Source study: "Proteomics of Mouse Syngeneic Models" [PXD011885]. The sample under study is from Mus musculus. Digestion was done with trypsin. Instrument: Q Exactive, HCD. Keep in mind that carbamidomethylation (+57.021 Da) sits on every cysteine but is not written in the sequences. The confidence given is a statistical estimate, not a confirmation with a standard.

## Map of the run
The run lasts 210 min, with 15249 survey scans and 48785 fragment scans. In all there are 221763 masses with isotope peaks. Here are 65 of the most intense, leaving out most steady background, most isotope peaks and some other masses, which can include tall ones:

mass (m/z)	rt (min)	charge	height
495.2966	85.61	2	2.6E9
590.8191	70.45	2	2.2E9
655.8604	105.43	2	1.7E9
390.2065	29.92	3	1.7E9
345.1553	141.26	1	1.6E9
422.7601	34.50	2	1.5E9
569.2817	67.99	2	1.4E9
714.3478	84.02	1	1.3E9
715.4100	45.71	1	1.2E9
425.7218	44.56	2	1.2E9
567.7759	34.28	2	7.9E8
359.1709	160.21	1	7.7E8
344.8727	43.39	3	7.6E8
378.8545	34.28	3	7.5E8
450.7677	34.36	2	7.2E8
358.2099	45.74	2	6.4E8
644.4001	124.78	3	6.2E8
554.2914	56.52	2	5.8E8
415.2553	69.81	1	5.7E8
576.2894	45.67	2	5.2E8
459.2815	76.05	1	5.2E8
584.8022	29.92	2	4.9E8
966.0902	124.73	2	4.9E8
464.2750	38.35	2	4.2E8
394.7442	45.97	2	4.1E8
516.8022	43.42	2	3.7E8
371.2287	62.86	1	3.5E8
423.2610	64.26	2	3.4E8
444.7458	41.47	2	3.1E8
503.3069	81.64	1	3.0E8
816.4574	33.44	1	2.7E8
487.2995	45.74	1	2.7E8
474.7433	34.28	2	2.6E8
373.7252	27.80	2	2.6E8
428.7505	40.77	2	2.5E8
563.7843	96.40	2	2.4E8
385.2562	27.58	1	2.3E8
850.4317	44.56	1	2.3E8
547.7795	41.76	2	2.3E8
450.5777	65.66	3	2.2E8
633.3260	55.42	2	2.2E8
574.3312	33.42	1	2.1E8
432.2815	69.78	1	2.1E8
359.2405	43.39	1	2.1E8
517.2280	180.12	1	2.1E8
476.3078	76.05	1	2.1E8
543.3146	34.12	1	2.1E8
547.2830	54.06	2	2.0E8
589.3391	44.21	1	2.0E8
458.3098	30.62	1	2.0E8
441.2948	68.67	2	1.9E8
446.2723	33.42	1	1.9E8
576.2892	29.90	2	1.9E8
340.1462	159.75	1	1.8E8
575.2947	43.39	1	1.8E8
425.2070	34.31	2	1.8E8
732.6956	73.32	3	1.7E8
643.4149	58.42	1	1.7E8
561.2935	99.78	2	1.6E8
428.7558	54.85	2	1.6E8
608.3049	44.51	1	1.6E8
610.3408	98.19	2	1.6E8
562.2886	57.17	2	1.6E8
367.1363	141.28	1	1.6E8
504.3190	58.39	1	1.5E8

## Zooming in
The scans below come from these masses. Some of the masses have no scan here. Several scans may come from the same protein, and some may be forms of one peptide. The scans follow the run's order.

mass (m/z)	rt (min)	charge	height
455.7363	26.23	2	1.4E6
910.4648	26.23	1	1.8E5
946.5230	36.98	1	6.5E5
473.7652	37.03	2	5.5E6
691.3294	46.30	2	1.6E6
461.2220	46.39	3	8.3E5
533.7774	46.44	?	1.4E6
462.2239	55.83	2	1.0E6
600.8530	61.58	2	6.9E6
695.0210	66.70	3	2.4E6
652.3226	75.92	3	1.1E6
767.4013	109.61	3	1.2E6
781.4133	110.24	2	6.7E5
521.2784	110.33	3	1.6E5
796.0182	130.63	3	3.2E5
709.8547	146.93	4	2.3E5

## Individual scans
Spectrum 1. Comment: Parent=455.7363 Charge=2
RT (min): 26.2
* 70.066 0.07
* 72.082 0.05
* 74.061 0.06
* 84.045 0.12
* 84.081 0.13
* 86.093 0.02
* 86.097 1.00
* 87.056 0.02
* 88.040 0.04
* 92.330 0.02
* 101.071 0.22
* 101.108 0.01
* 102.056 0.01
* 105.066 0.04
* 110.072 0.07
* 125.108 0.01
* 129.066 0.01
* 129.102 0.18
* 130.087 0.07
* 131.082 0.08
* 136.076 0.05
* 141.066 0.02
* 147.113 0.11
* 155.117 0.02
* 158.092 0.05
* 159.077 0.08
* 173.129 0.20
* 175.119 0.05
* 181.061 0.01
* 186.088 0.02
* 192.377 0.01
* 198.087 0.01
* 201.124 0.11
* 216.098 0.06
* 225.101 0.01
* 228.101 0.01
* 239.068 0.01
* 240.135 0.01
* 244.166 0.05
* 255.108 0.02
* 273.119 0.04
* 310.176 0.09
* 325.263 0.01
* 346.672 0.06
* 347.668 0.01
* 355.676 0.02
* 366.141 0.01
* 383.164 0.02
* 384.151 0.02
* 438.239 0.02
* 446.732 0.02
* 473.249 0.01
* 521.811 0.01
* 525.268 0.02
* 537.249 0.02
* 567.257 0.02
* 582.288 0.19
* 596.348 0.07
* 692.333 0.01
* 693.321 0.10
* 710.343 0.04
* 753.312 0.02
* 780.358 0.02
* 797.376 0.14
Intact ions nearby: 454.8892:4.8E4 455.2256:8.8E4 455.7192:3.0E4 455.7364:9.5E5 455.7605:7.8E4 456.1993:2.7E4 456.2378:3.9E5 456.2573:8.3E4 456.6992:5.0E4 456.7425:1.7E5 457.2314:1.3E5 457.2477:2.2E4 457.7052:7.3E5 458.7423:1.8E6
Top candidate: LSQGSQYK
Estimated probability: 0.99
Ion assignments: {"Q-NH3 immonium": 84.045, "K-NH3 immonium": 84.081, "L/I immonium": 86.097, "Q immonium": 101.071, "K immonium": 101.108, "y1-H2O": 129.102, "y1-NH3": 130.087, "Y immonium": 136.076, "y1": 147.113, "QG-CO internal": 158.092, "a2": 173.129, "QG internal": 186.088, "SQ-H2O internal": 198.087, "b2": 201.124, "SQ internal": 216.098, "SQG-H2O internal": 255.108, "SQG internal": 273.119, "y2": 310.176, "y6-H2O++": 346.672, "y6++": 355.676, "y3": 438.239, "precursor-H2O++": 446.732, "y4": 525.268, "y5": 582.288, "y6-H2O": 692.333, "y6-NH3": 693.321, "y6": 710.343, "y7-NH3": 780.358, "y7": 797.376}

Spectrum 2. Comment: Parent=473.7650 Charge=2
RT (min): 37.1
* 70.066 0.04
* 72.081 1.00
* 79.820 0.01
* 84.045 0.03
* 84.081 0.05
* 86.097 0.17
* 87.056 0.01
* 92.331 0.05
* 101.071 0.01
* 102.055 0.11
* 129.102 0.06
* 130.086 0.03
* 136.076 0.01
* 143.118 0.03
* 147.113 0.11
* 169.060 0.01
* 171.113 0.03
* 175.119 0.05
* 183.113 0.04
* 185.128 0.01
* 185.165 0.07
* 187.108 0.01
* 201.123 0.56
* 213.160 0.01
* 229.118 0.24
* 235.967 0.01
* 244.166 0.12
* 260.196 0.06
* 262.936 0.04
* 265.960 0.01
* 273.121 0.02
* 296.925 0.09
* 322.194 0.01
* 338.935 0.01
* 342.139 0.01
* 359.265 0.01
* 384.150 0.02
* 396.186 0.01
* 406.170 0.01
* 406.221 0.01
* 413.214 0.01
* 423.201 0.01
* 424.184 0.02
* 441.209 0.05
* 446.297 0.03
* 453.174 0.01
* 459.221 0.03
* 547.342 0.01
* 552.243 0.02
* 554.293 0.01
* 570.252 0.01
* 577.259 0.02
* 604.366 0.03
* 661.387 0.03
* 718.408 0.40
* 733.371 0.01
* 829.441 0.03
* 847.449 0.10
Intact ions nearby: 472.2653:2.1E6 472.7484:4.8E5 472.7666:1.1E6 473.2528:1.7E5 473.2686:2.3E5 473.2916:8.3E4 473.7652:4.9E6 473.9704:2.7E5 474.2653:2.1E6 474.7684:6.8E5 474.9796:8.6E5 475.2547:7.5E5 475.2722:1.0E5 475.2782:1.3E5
Top candidate: VEGGGTSVIK
Estimated probability: 0.99
Ion assignments: {"V immonium": 72.081, "E-H2O immonium": 84.045, "K-NH3 immonium": 84.081, "L/I immonium": 86.097, "E immonium": 102.055, "y1-H2O": 129.102, "y1-NH3": 130.086, "y1": 147.113, "VI-CO internal": 185.165, "SV internal": 187.108, "a2": 201.123, "VI internal": 213.160, "b2": 229.118, "y2": 260.196, "GGGT internal": 273.121, "y7-H2O++": 322.194, "y3": 359.265, "y4": 446.297, "y5": 547.342, "b7-H2O": 570.252, "y6": 604.366, "y7": 661.387, "y8": 718.408, "y9-H2O": 829.441, "y9": 847.449}

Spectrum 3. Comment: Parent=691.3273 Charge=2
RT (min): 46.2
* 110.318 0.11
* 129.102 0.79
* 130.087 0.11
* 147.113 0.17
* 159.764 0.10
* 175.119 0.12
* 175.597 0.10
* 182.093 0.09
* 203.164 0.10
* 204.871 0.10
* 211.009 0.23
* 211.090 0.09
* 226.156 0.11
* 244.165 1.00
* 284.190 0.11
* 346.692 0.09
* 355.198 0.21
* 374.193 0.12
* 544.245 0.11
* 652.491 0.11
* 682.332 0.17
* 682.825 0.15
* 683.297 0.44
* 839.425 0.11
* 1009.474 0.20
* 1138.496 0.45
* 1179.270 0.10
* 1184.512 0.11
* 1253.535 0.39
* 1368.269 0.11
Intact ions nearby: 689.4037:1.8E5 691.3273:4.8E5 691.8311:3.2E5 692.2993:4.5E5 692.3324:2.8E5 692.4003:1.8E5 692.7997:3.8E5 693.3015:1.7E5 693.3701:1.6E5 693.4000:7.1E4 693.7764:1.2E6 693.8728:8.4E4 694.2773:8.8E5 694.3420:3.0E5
Top candidate: KDEGSYSLEEPK
Estimated probability: 0.90
Ion assignments: {"y1-H2O": 129.102, "y1-NH3": 130.087, "y1": 147.113, "y2-H2O": 226.156, "y2": 244.165, "y3-H2O": 355.198, "precursor-H2O++": 682.332, "precursor-NH3++": 682.825, "y9": 1009.474, "b10": 1138.496, "y11": 1253.535}

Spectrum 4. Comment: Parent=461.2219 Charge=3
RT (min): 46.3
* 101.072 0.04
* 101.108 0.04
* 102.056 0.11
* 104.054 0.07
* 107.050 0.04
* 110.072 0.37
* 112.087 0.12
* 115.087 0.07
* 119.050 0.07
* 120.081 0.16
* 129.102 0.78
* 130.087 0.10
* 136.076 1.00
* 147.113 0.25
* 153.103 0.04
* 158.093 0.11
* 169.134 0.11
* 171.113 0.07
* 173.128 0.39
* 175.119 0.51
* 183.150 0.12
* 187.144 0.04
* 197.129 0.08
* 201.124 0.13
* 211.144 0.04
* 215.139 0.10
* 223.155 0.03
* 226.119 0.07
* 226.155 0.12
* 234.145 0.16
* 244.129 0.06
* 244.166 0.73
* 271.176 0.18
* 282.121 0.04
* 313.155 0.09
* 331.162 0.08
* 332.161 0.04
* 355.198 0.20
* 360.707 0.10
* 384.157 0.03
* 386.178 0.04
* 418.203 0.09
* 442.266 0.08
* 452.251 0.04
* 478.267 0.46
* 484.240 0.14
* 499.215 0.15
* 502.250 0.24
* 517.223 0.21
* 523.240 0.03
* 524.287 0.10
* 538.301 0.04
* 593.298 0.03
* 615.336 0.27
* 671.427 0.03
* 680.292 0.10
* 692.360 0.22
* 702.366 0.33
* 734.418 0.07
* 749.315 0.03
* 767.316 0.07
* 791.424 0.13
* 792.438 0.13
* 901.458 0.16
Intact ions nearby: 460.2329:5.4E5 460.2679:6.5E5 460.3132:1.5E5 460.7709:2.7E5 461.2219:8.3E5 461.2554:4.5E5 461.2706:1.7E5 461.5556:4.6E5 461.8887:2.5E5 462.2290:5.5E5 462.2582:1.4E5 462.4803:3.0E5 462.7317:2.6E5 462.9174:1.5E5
Top candidate: KDEGSYSLEEPK
Estimated probability: 0.99
Ion assignments: {"a1": 101.108, "E immonium": 102.056, "y1-H2O": 129.102, "y1-NH3": 130.087, "Y immonium": 136.076, "y1": 147.113, "b2-H2O": 226.119, "y2-H2O": 226.155, "b2": 244.129, "y2": 244.166, "y3-H2O": 355.198, "b7++": 384.157, "y4-H2O": 484.240, "b5-H2O": 499.215, "y4": 502.250, "b5": 517.223, "y5": 615.336, "b6": 680.292, "y6": 702.366, "b7-H2O": 749.315, "b7": 767.316}
Probably mixed in: KVVDPFSK, charge 2, m/z 460.27; its peaks: y2 234.145, b4 442.266, y4 478.267, y6 692.360, y7 791.424

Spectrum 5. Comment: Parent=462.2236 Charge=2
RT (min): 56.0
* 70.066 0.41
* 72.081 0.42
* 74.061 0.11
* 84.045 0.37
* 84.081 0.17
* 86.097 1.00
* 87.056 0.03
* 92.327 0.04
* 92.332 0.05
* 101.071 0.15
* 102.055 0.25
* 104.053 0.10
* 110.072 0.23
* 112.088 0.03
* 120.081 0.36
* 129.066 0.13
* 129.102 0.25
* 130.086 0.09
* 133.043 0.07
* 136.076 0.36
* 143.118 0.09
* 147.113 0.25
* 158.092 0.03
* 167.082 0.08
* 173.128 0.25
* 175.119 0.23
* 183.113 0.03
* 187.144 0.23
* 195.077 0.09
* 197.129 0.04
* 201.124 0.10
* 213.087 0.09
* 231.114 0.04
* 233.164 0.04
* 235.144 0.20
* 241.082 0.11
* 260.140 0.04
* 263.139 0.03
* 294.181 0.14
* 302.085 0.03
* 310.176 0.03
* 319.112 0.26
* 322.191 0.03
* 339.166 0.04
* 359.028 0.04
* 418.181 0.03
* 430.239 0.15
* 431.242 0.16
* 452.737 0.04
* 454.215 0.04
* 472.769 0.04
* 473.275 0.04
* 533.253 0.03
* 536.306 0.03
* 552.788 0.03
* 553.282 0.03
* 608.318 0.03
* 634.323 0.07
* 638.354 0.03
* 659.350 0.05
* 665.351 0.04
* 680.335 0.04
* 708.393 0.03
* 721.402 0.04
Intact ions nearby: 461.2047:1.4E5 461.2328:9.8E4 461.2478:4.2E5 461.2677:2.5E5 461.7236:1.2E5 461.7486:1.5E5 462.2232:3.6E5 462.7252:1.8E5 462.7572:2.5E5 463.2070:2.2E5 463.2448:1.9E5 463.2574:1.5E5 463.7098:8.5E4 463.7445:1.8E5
Top candidate: EEEELFK
Estimated probability: 0.95
Ion assignments: {"E-H2O immonium": 84.045, "K-NH3 immonium": 84.081, "L/I immonium": 86.097, "a1": 102.055, "F immonium": 120.081, "y1-H2O": 129.102, "y1-NH3": 130.086, "y1": 147.113, "b2-H2O": 241.082, "y4-NH3++": 260.140, "y2": 294.181, "y4": 536.306, "y5": 665.351}

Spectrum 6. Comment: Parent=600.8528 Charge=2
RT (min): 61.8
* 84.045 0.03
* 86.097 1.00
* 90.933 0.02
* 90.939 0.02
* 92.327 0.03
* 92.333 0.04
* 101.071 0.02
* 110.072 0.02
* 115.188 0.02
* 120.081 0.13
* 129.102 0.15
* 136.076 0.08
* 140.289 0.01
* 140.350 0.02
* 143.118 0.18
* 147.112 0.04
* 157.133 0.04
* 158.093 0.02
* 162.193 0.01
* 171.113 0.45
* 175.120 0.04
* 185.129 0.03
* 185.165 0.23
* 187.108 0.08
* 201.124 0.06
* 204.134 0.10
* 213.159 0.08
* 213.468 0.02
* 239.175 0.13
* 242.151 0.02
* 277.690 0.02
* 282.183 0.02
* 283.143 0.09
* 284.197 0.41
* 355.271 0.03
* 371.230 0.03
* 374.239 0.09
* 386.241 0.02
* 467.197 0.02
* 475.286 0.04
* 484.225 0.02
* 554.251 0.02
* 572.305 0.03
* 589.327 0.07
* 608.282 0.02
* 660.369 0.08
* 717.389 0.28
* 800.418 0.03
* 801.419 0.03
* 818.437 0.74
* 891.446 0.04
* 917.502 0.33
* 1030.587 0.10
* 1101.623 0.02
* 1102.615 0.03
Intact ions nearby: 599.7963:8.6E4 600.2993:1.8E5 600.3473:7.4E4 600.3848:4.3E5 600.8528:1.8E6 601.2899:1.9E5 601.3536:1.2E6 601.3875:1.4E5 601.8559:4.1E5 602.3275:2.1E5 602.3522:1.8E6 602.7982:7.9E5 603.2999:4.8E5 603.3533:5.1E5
Top candidate: VAIVTGANTGIGK
Estimated probability: 0.99
Ion assignments: {"L/I immonium": 86.097, "y1-H2O": 129.102, "a2": 143.118, "y1": 147.112, "AI-CO internal": 157.133, "b2": 171.113, "AI internal": 185.129, "IV-CO internal": 185.165, "y2-NH3": 187.108, "VT internal": 201.124, "y2": 204.134, "IV internal": 213.159, "b3": 284.197, "IVTG internal": 371.230, "y4": 374.239, "y5": 475.286, "y6-NH3": 572.305, "y6": 589.327, "y7": 660.369, "y8": 717.389, "y9-H2O": 800.418, "y9": 818.437, "y10": 917.502, "y11": 1030.587, "y12": 1101.623}

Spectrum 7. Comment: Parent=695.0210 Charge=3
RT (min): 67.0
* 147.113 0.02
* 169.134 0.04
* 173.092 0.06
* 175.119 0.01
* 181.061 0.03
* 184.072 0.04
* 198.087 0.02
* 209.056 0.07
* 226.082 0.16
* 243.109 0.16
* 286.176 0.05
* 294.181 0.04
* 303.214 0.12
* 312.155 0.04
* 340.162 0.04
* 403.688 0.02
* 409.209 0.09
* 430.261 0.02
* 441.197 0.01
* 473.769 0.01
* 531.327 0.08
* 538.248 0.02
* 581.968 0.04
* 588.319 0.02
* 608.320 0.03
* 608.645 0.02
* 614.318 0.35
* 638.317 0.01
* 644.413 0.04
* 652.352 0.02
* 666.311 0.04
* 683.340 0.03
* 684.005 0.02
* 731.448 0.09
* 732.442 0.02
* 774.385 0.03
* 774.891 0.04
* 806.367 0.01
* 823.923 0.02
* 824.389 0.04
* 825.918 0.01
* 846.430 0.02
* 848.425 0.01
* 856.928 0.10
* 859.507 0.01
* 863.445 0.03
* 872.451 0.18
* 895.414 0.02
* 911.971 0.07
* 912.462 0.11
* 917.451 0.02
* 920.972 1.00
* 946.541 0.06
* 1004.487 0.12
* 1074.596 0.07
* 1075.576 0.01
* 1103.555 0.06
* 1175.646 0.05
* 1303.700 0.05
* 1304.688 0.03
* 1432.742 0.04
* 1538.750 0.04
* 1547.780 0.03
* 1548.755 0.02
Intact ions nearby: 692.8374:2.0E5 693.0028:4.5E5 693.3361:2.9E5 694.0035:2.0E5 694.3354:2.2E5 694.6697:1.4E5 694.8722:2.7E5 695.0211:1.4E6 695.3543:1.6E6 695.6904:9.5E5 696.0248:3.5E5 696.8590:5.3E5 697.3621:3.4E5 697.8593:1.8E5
Top candidate: NQPPVDEGATGASQSLLDRK
Estimated probability: 0.99
Ion assignments: {"y1": 147.113, "AT internal": 173.092, "b2-NH3": 226.082, "b2": 243.109, "PPV internal": 294.181, "y2": 303.214, "PVD internal": 312.155, "b3": 340.162, "PPVD internal": 409.209, "y7++": 430.261, "PVDE internal": 441.197, "y8++": 473.769, "y4": 531.327, "PPVDE internal": 538.248, "y17+++": 581.968, "y11++": 588.319, "y18+++": 614.318, "y5": 644.413, "y13++": 652.352, "y6": 731.448, "y15++": 774.385, "y15++ isotope": 774.891, "y16++": 823.923, "y7": 859.507, "y17-H2O++": 863.445, "y17++": 872.451, "y18-H2O++": 911.971, "y18-NH3++": 912.462, "y18++": 920.972, "y8": 946.541, "y10": 1074.596, "y11": 1175.646, "y13": 1303.700, "y14": 1432.742, "y15": 1547.780}

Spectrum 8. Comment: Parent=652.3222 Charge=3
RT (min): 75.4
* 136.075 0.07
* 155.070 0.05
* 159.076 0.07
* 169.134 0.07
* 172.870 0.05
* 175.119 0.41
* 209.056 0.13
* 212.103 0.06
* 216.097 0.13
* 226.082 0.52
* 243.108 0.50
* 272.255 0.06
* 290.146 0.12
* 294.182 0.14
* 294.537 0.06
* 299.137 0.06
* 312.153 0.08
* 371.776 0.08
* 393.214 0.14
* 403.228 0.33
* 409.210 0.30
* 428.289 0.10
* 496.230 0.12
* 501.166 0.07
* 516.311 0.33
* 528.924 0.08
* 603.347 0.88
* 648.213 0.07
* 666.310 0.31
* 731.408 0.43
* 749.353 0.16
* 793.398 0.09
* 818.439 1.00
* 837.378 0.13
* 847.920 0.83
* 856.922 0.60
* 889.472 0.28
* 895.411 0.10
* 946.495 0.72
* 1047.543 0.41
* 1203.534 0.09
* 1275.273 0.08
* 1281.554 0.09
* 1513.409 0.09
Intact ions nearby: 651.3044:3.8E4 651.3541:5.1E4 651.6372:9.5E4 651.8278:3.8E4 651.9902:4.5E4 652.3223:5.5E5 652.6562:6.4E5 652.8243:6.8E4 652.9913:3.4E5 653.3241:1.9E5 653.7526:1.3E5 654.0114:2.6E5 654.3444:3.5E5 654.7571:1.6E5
Compared with scan 7, the neutral mass is about 128.10 Da lighter. The peaks in common include scan 7's b2. Moved by the same mass: that scan's y2 to 175.119 (y1 here), y4 to 403.228 (y3 here), y5 to 516.311 (y4 here), y6 to 603.347 (y5 here), y7 to 731.408 (y6 here).
Top candidate: NQPPVDEGATGASQSLLDR
Estimated probability: 0.99
Ion assignments: {"TG internal": 159.076, "y1": 175.119, "SQ internal": 216.097, "b2-NH3": 226.082, "b2": 243.108, "y2": 290.146, "PPV internal": 294.182, "PVD internal": 312.153, "y3": 403.228, "PPVD internal": 409.210, "y4": 516.311, "y5": 603.347, "y6": 731.408, "y7": 818.439, "b8": 837.378, "y17-H2O++": 847.920, "y17++": 856.922, "y8": 889.472, "y9": 946.495, "y10": 1047.543}

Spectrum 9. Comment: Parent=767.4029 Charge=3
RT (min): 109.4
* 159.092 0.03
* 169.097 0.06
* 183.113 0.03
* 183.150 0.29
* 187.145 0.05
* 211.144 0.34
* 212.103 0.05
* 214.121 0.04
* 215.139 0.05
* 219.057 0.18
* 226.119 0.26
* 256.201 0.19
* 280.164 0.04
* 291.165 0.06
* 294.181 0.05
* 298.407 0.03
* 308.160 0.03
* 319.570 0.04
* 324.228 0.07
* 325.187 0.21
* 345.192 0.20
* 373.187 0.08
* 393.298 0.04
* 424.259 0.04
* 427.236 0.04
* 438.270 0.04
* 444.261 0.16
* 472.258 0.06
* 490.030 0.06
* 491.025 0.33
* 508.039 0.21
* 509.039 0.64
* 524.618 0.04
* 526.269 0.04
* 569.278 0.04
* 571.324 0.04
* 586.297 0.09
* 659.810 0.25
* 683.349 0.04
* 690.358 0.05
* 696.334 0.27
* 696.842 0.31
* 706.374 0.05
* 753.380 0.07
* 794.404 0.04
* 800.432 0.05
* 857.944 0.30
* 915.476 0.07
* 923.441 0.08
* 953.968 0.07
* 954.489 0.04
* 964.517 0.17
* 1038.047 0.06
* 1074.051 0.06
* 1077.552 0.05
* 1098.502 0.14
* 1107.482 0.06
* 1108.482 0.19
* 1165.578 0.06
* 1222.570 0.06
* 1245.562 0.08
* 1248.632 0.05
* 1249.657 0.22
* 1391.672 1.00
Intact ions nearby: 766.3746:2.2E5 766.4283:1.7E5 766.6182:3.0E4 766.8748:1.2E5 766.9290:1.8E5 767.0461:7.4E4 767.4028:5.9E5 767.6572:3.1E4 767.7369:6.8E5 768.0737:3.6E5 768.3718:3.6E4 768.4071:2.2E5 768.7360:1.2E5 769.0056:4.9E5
Top candidate: GPAFVNPLIPENKEEEELFK
Estimated probability: 0.99
Ion assignments: {"b3": 226.119, "y2": 294.181, "PLI internal": 324.228, "NPL internal": 325.187, "a4": 345.192, "b4": 373.187, "VNPL internal": 424.259, "NPLI internal": 438.270, "a5": 444.261, "b5": 472.258, "y8++": 526.269, "b6-NH3": 569.278, "b6": 586.297, "b7": 683.349, "y11++": 696.334, "y11++ isotope": 696.842, "y6": 794.404, "y13-H2O++": 800.432, "y14++": 857.944, "y7": 923.441, "y16++": 964.517, "y17++": 1038.047, "b19++": 1077.552, "y9": 1165.578, "b12": 1249.657, "y11": 1391.672}

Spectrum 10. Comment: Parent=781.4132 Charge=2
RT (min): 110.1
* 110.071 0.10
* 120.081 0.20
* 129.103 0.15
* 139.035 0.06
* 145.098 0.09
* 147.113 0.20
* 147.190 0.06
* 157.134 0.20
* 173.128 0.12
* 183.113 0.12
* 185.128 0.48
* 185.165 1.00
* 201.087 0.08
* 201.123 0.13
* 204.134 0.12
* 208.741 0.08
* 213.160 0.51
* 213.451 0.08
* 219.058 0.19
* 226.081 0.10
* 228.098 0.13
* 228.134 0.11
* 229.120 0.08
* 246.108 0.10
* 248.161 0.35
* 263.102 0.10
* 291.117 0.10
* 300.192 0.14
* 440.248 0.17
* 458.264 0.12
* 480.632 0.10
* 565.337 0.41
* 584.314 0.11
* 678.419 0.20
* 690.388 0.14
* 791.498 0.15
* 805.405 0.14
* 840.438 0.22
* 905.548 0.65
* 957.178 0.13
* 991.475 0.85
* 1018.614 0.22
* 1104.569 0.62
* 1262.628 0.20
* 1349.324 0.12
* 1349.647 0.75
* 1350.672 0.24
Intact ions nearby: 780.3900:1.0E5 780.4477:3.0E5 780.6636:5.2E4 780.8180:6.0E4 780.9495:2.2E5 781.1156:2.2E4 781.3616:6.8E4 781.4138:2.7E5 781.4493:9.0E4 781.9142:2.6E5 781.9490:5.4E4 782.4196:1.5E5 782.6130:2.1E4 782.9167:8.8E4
Top candidate: VLSSAIDADLMELGK
Estimated probability: 0.99
Ion assignments: {"y1-H2O": 129.103, "y1": 147.113, "AI-CO internal": 157.134, "LS-CO internal": 173.128, "LS-H2O internal": 183.113, "AI internal": 185.128, "a2": 185.165, "LS internal": 201.123, "y2": 204.134, "b2": 213.160, "SSA-H2O internal": 228.098, "ID internal": 229.120, "SSA internal": 246.108, "b3": 300.192, "b5-H2O": 440.248, "b5": 458.264, "y6": 690.388, "y7": 805.405, "y9": 991.475, "y10": 1104.569, "y12": 1262.628, "y13": 1349.647}

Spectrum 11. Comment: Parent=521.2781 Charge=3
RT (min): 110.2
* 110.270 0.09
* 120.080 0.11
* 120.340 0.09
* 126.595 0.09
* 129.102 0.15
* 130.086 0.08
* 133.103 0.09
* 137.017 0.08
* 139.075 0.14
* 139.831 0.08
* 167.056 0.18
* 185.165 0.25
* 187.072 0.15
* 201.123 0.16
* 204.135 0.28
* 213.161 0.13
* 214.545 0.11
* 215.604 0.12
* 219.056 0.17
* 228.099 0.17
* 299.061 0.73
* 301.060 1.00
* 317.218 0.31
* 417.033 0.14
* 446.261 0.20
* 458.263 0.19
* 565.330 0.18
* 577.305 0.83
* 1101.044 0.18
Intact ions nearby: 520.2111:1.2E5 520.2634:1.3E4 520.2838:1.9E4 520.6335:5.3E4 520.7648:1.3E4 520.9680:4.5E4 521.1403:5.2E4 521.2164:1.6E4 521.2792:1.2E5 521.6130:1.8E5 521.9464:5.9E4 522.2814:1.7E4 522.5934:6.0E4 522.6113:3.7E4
The same neutral mass as scan 10, in a different charge state and at about the same time. The peaks in common include scan 10's b2, b5 and y2.
Top candidate: VLSSAIDADLMELGK
Estimated probability: 0.90
Ion assignments: {"y1-H2O": 129.102, "y1-NH3": 130.086, "a2": 185.165, "y2": 204.135, "b2": 213.161, "y3": 317.218, "y4": 446.261, "b5": 458.263, "y5": 577.305}

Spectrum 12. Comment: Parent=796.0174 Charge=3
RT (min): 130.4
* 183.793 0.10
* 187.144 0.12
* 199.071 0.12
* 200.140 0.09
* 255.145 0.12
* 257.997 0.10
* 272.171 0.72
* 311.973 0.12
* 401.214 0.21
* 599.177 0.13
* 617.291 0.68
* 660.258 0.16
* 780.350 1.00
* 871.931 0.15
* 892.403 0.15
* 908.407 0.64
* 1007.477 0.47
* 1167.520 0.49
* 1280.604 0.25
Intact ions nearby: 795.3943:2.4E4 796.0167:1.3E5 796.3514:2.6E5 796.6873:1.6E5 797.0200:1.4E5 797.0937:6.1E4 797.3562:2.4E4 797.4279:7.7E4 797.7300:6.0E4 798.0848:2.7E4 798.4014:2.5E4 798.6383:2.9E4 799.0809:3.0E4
Top candidate: GDMDQIMESVLCVQYTDEPR
Estimated probability: 0.90
Ion assignments: {"y2-NH3": 255.145, "y2": 272.171, "y3": 401.214, "y5": 617.291, "b6": 660.258, "y6": 780.350, "y7": 908.407, "y8": 1007.477, "y9": 1167.520, "y10": 1280.604}

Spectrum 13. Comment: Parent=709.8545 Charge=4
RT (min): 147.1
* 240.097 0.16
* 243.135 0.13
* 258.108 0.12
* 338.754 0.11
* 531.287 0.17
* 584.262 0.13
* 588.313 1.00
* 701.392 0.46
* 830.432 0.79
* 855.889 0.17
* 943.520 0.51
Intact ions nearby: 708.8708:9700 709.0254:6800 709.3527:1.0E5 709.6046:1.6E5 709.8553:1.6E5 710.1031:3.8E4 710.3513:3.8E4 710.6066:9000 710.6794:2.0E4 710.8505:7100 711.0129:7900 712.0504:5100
Top candidate: ITSLAYEIHDGMFRKDEELTPSQR
Estimated probability: 0.60
Ion assignments: {"EI internal": 243.135, "y5": 588.313, "y6": 701.392, "y7": 830.432}

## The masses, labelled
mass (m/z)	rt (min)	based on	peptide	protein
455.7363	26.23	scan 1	LSQGSQYK	Acot9 (or a close relative)
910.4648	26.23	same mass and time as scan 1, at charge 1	LSQGSQYK	Acot9 (or a close relative)
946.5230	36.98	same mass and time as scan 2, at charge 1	VEGGGTSVIK	Sdc1
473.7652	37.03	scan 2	VEGGGTSVIK	Sdc1
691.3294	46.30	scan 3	KDEGSYSLEEPK	Sdc1
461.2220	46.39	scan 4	KDEGSYSLEEPK	Sdc1
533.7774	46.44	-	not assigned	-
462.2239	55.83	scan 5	EEEELFK	Acot9
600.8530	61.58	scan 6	VAIVTGANTGIGK	Rdh11
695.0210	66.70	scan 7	NQPPVDEGATGASQSLLDRK	Sdc1
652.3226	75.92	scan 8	NQPPVDEGATGASQSLLDR	Sdc1
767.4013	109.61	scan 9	GPAFVNPLIPENKEEEELFK	Acot9
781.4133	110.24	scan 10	VLSSAIDADLMELGK	D17H6S56E-5
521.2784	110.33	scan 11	VLSSAIDADLMELGK	D17H6S56E-5
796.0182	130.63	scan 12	GDMDQIMESVLCVQYTDEPR	Dnajc9
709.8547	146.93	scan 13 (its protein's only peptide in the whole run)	ITSLAYEIHDGMFRKDEELTPSQR (uncertain)	Mboat2, if the peptide is right (rests on one peptide)

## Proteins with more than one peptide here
- Scans 1, 5 and 9: 3 peptides of Acyl-coenzyme A thioesterase 9, mitochondrial (Acot9, Q9R0X4). These scans cover residues 22-29 and 212-231 of its 439 residues. 1 of the peptides could also come from a close relative.
- Scans 2, 3, 4, 7 and 8: 4 peptides of Syndecan-1 (Sdc1, P18828). These scans cover residues 181-190, 232-251 and 282-293 of its 311 residues.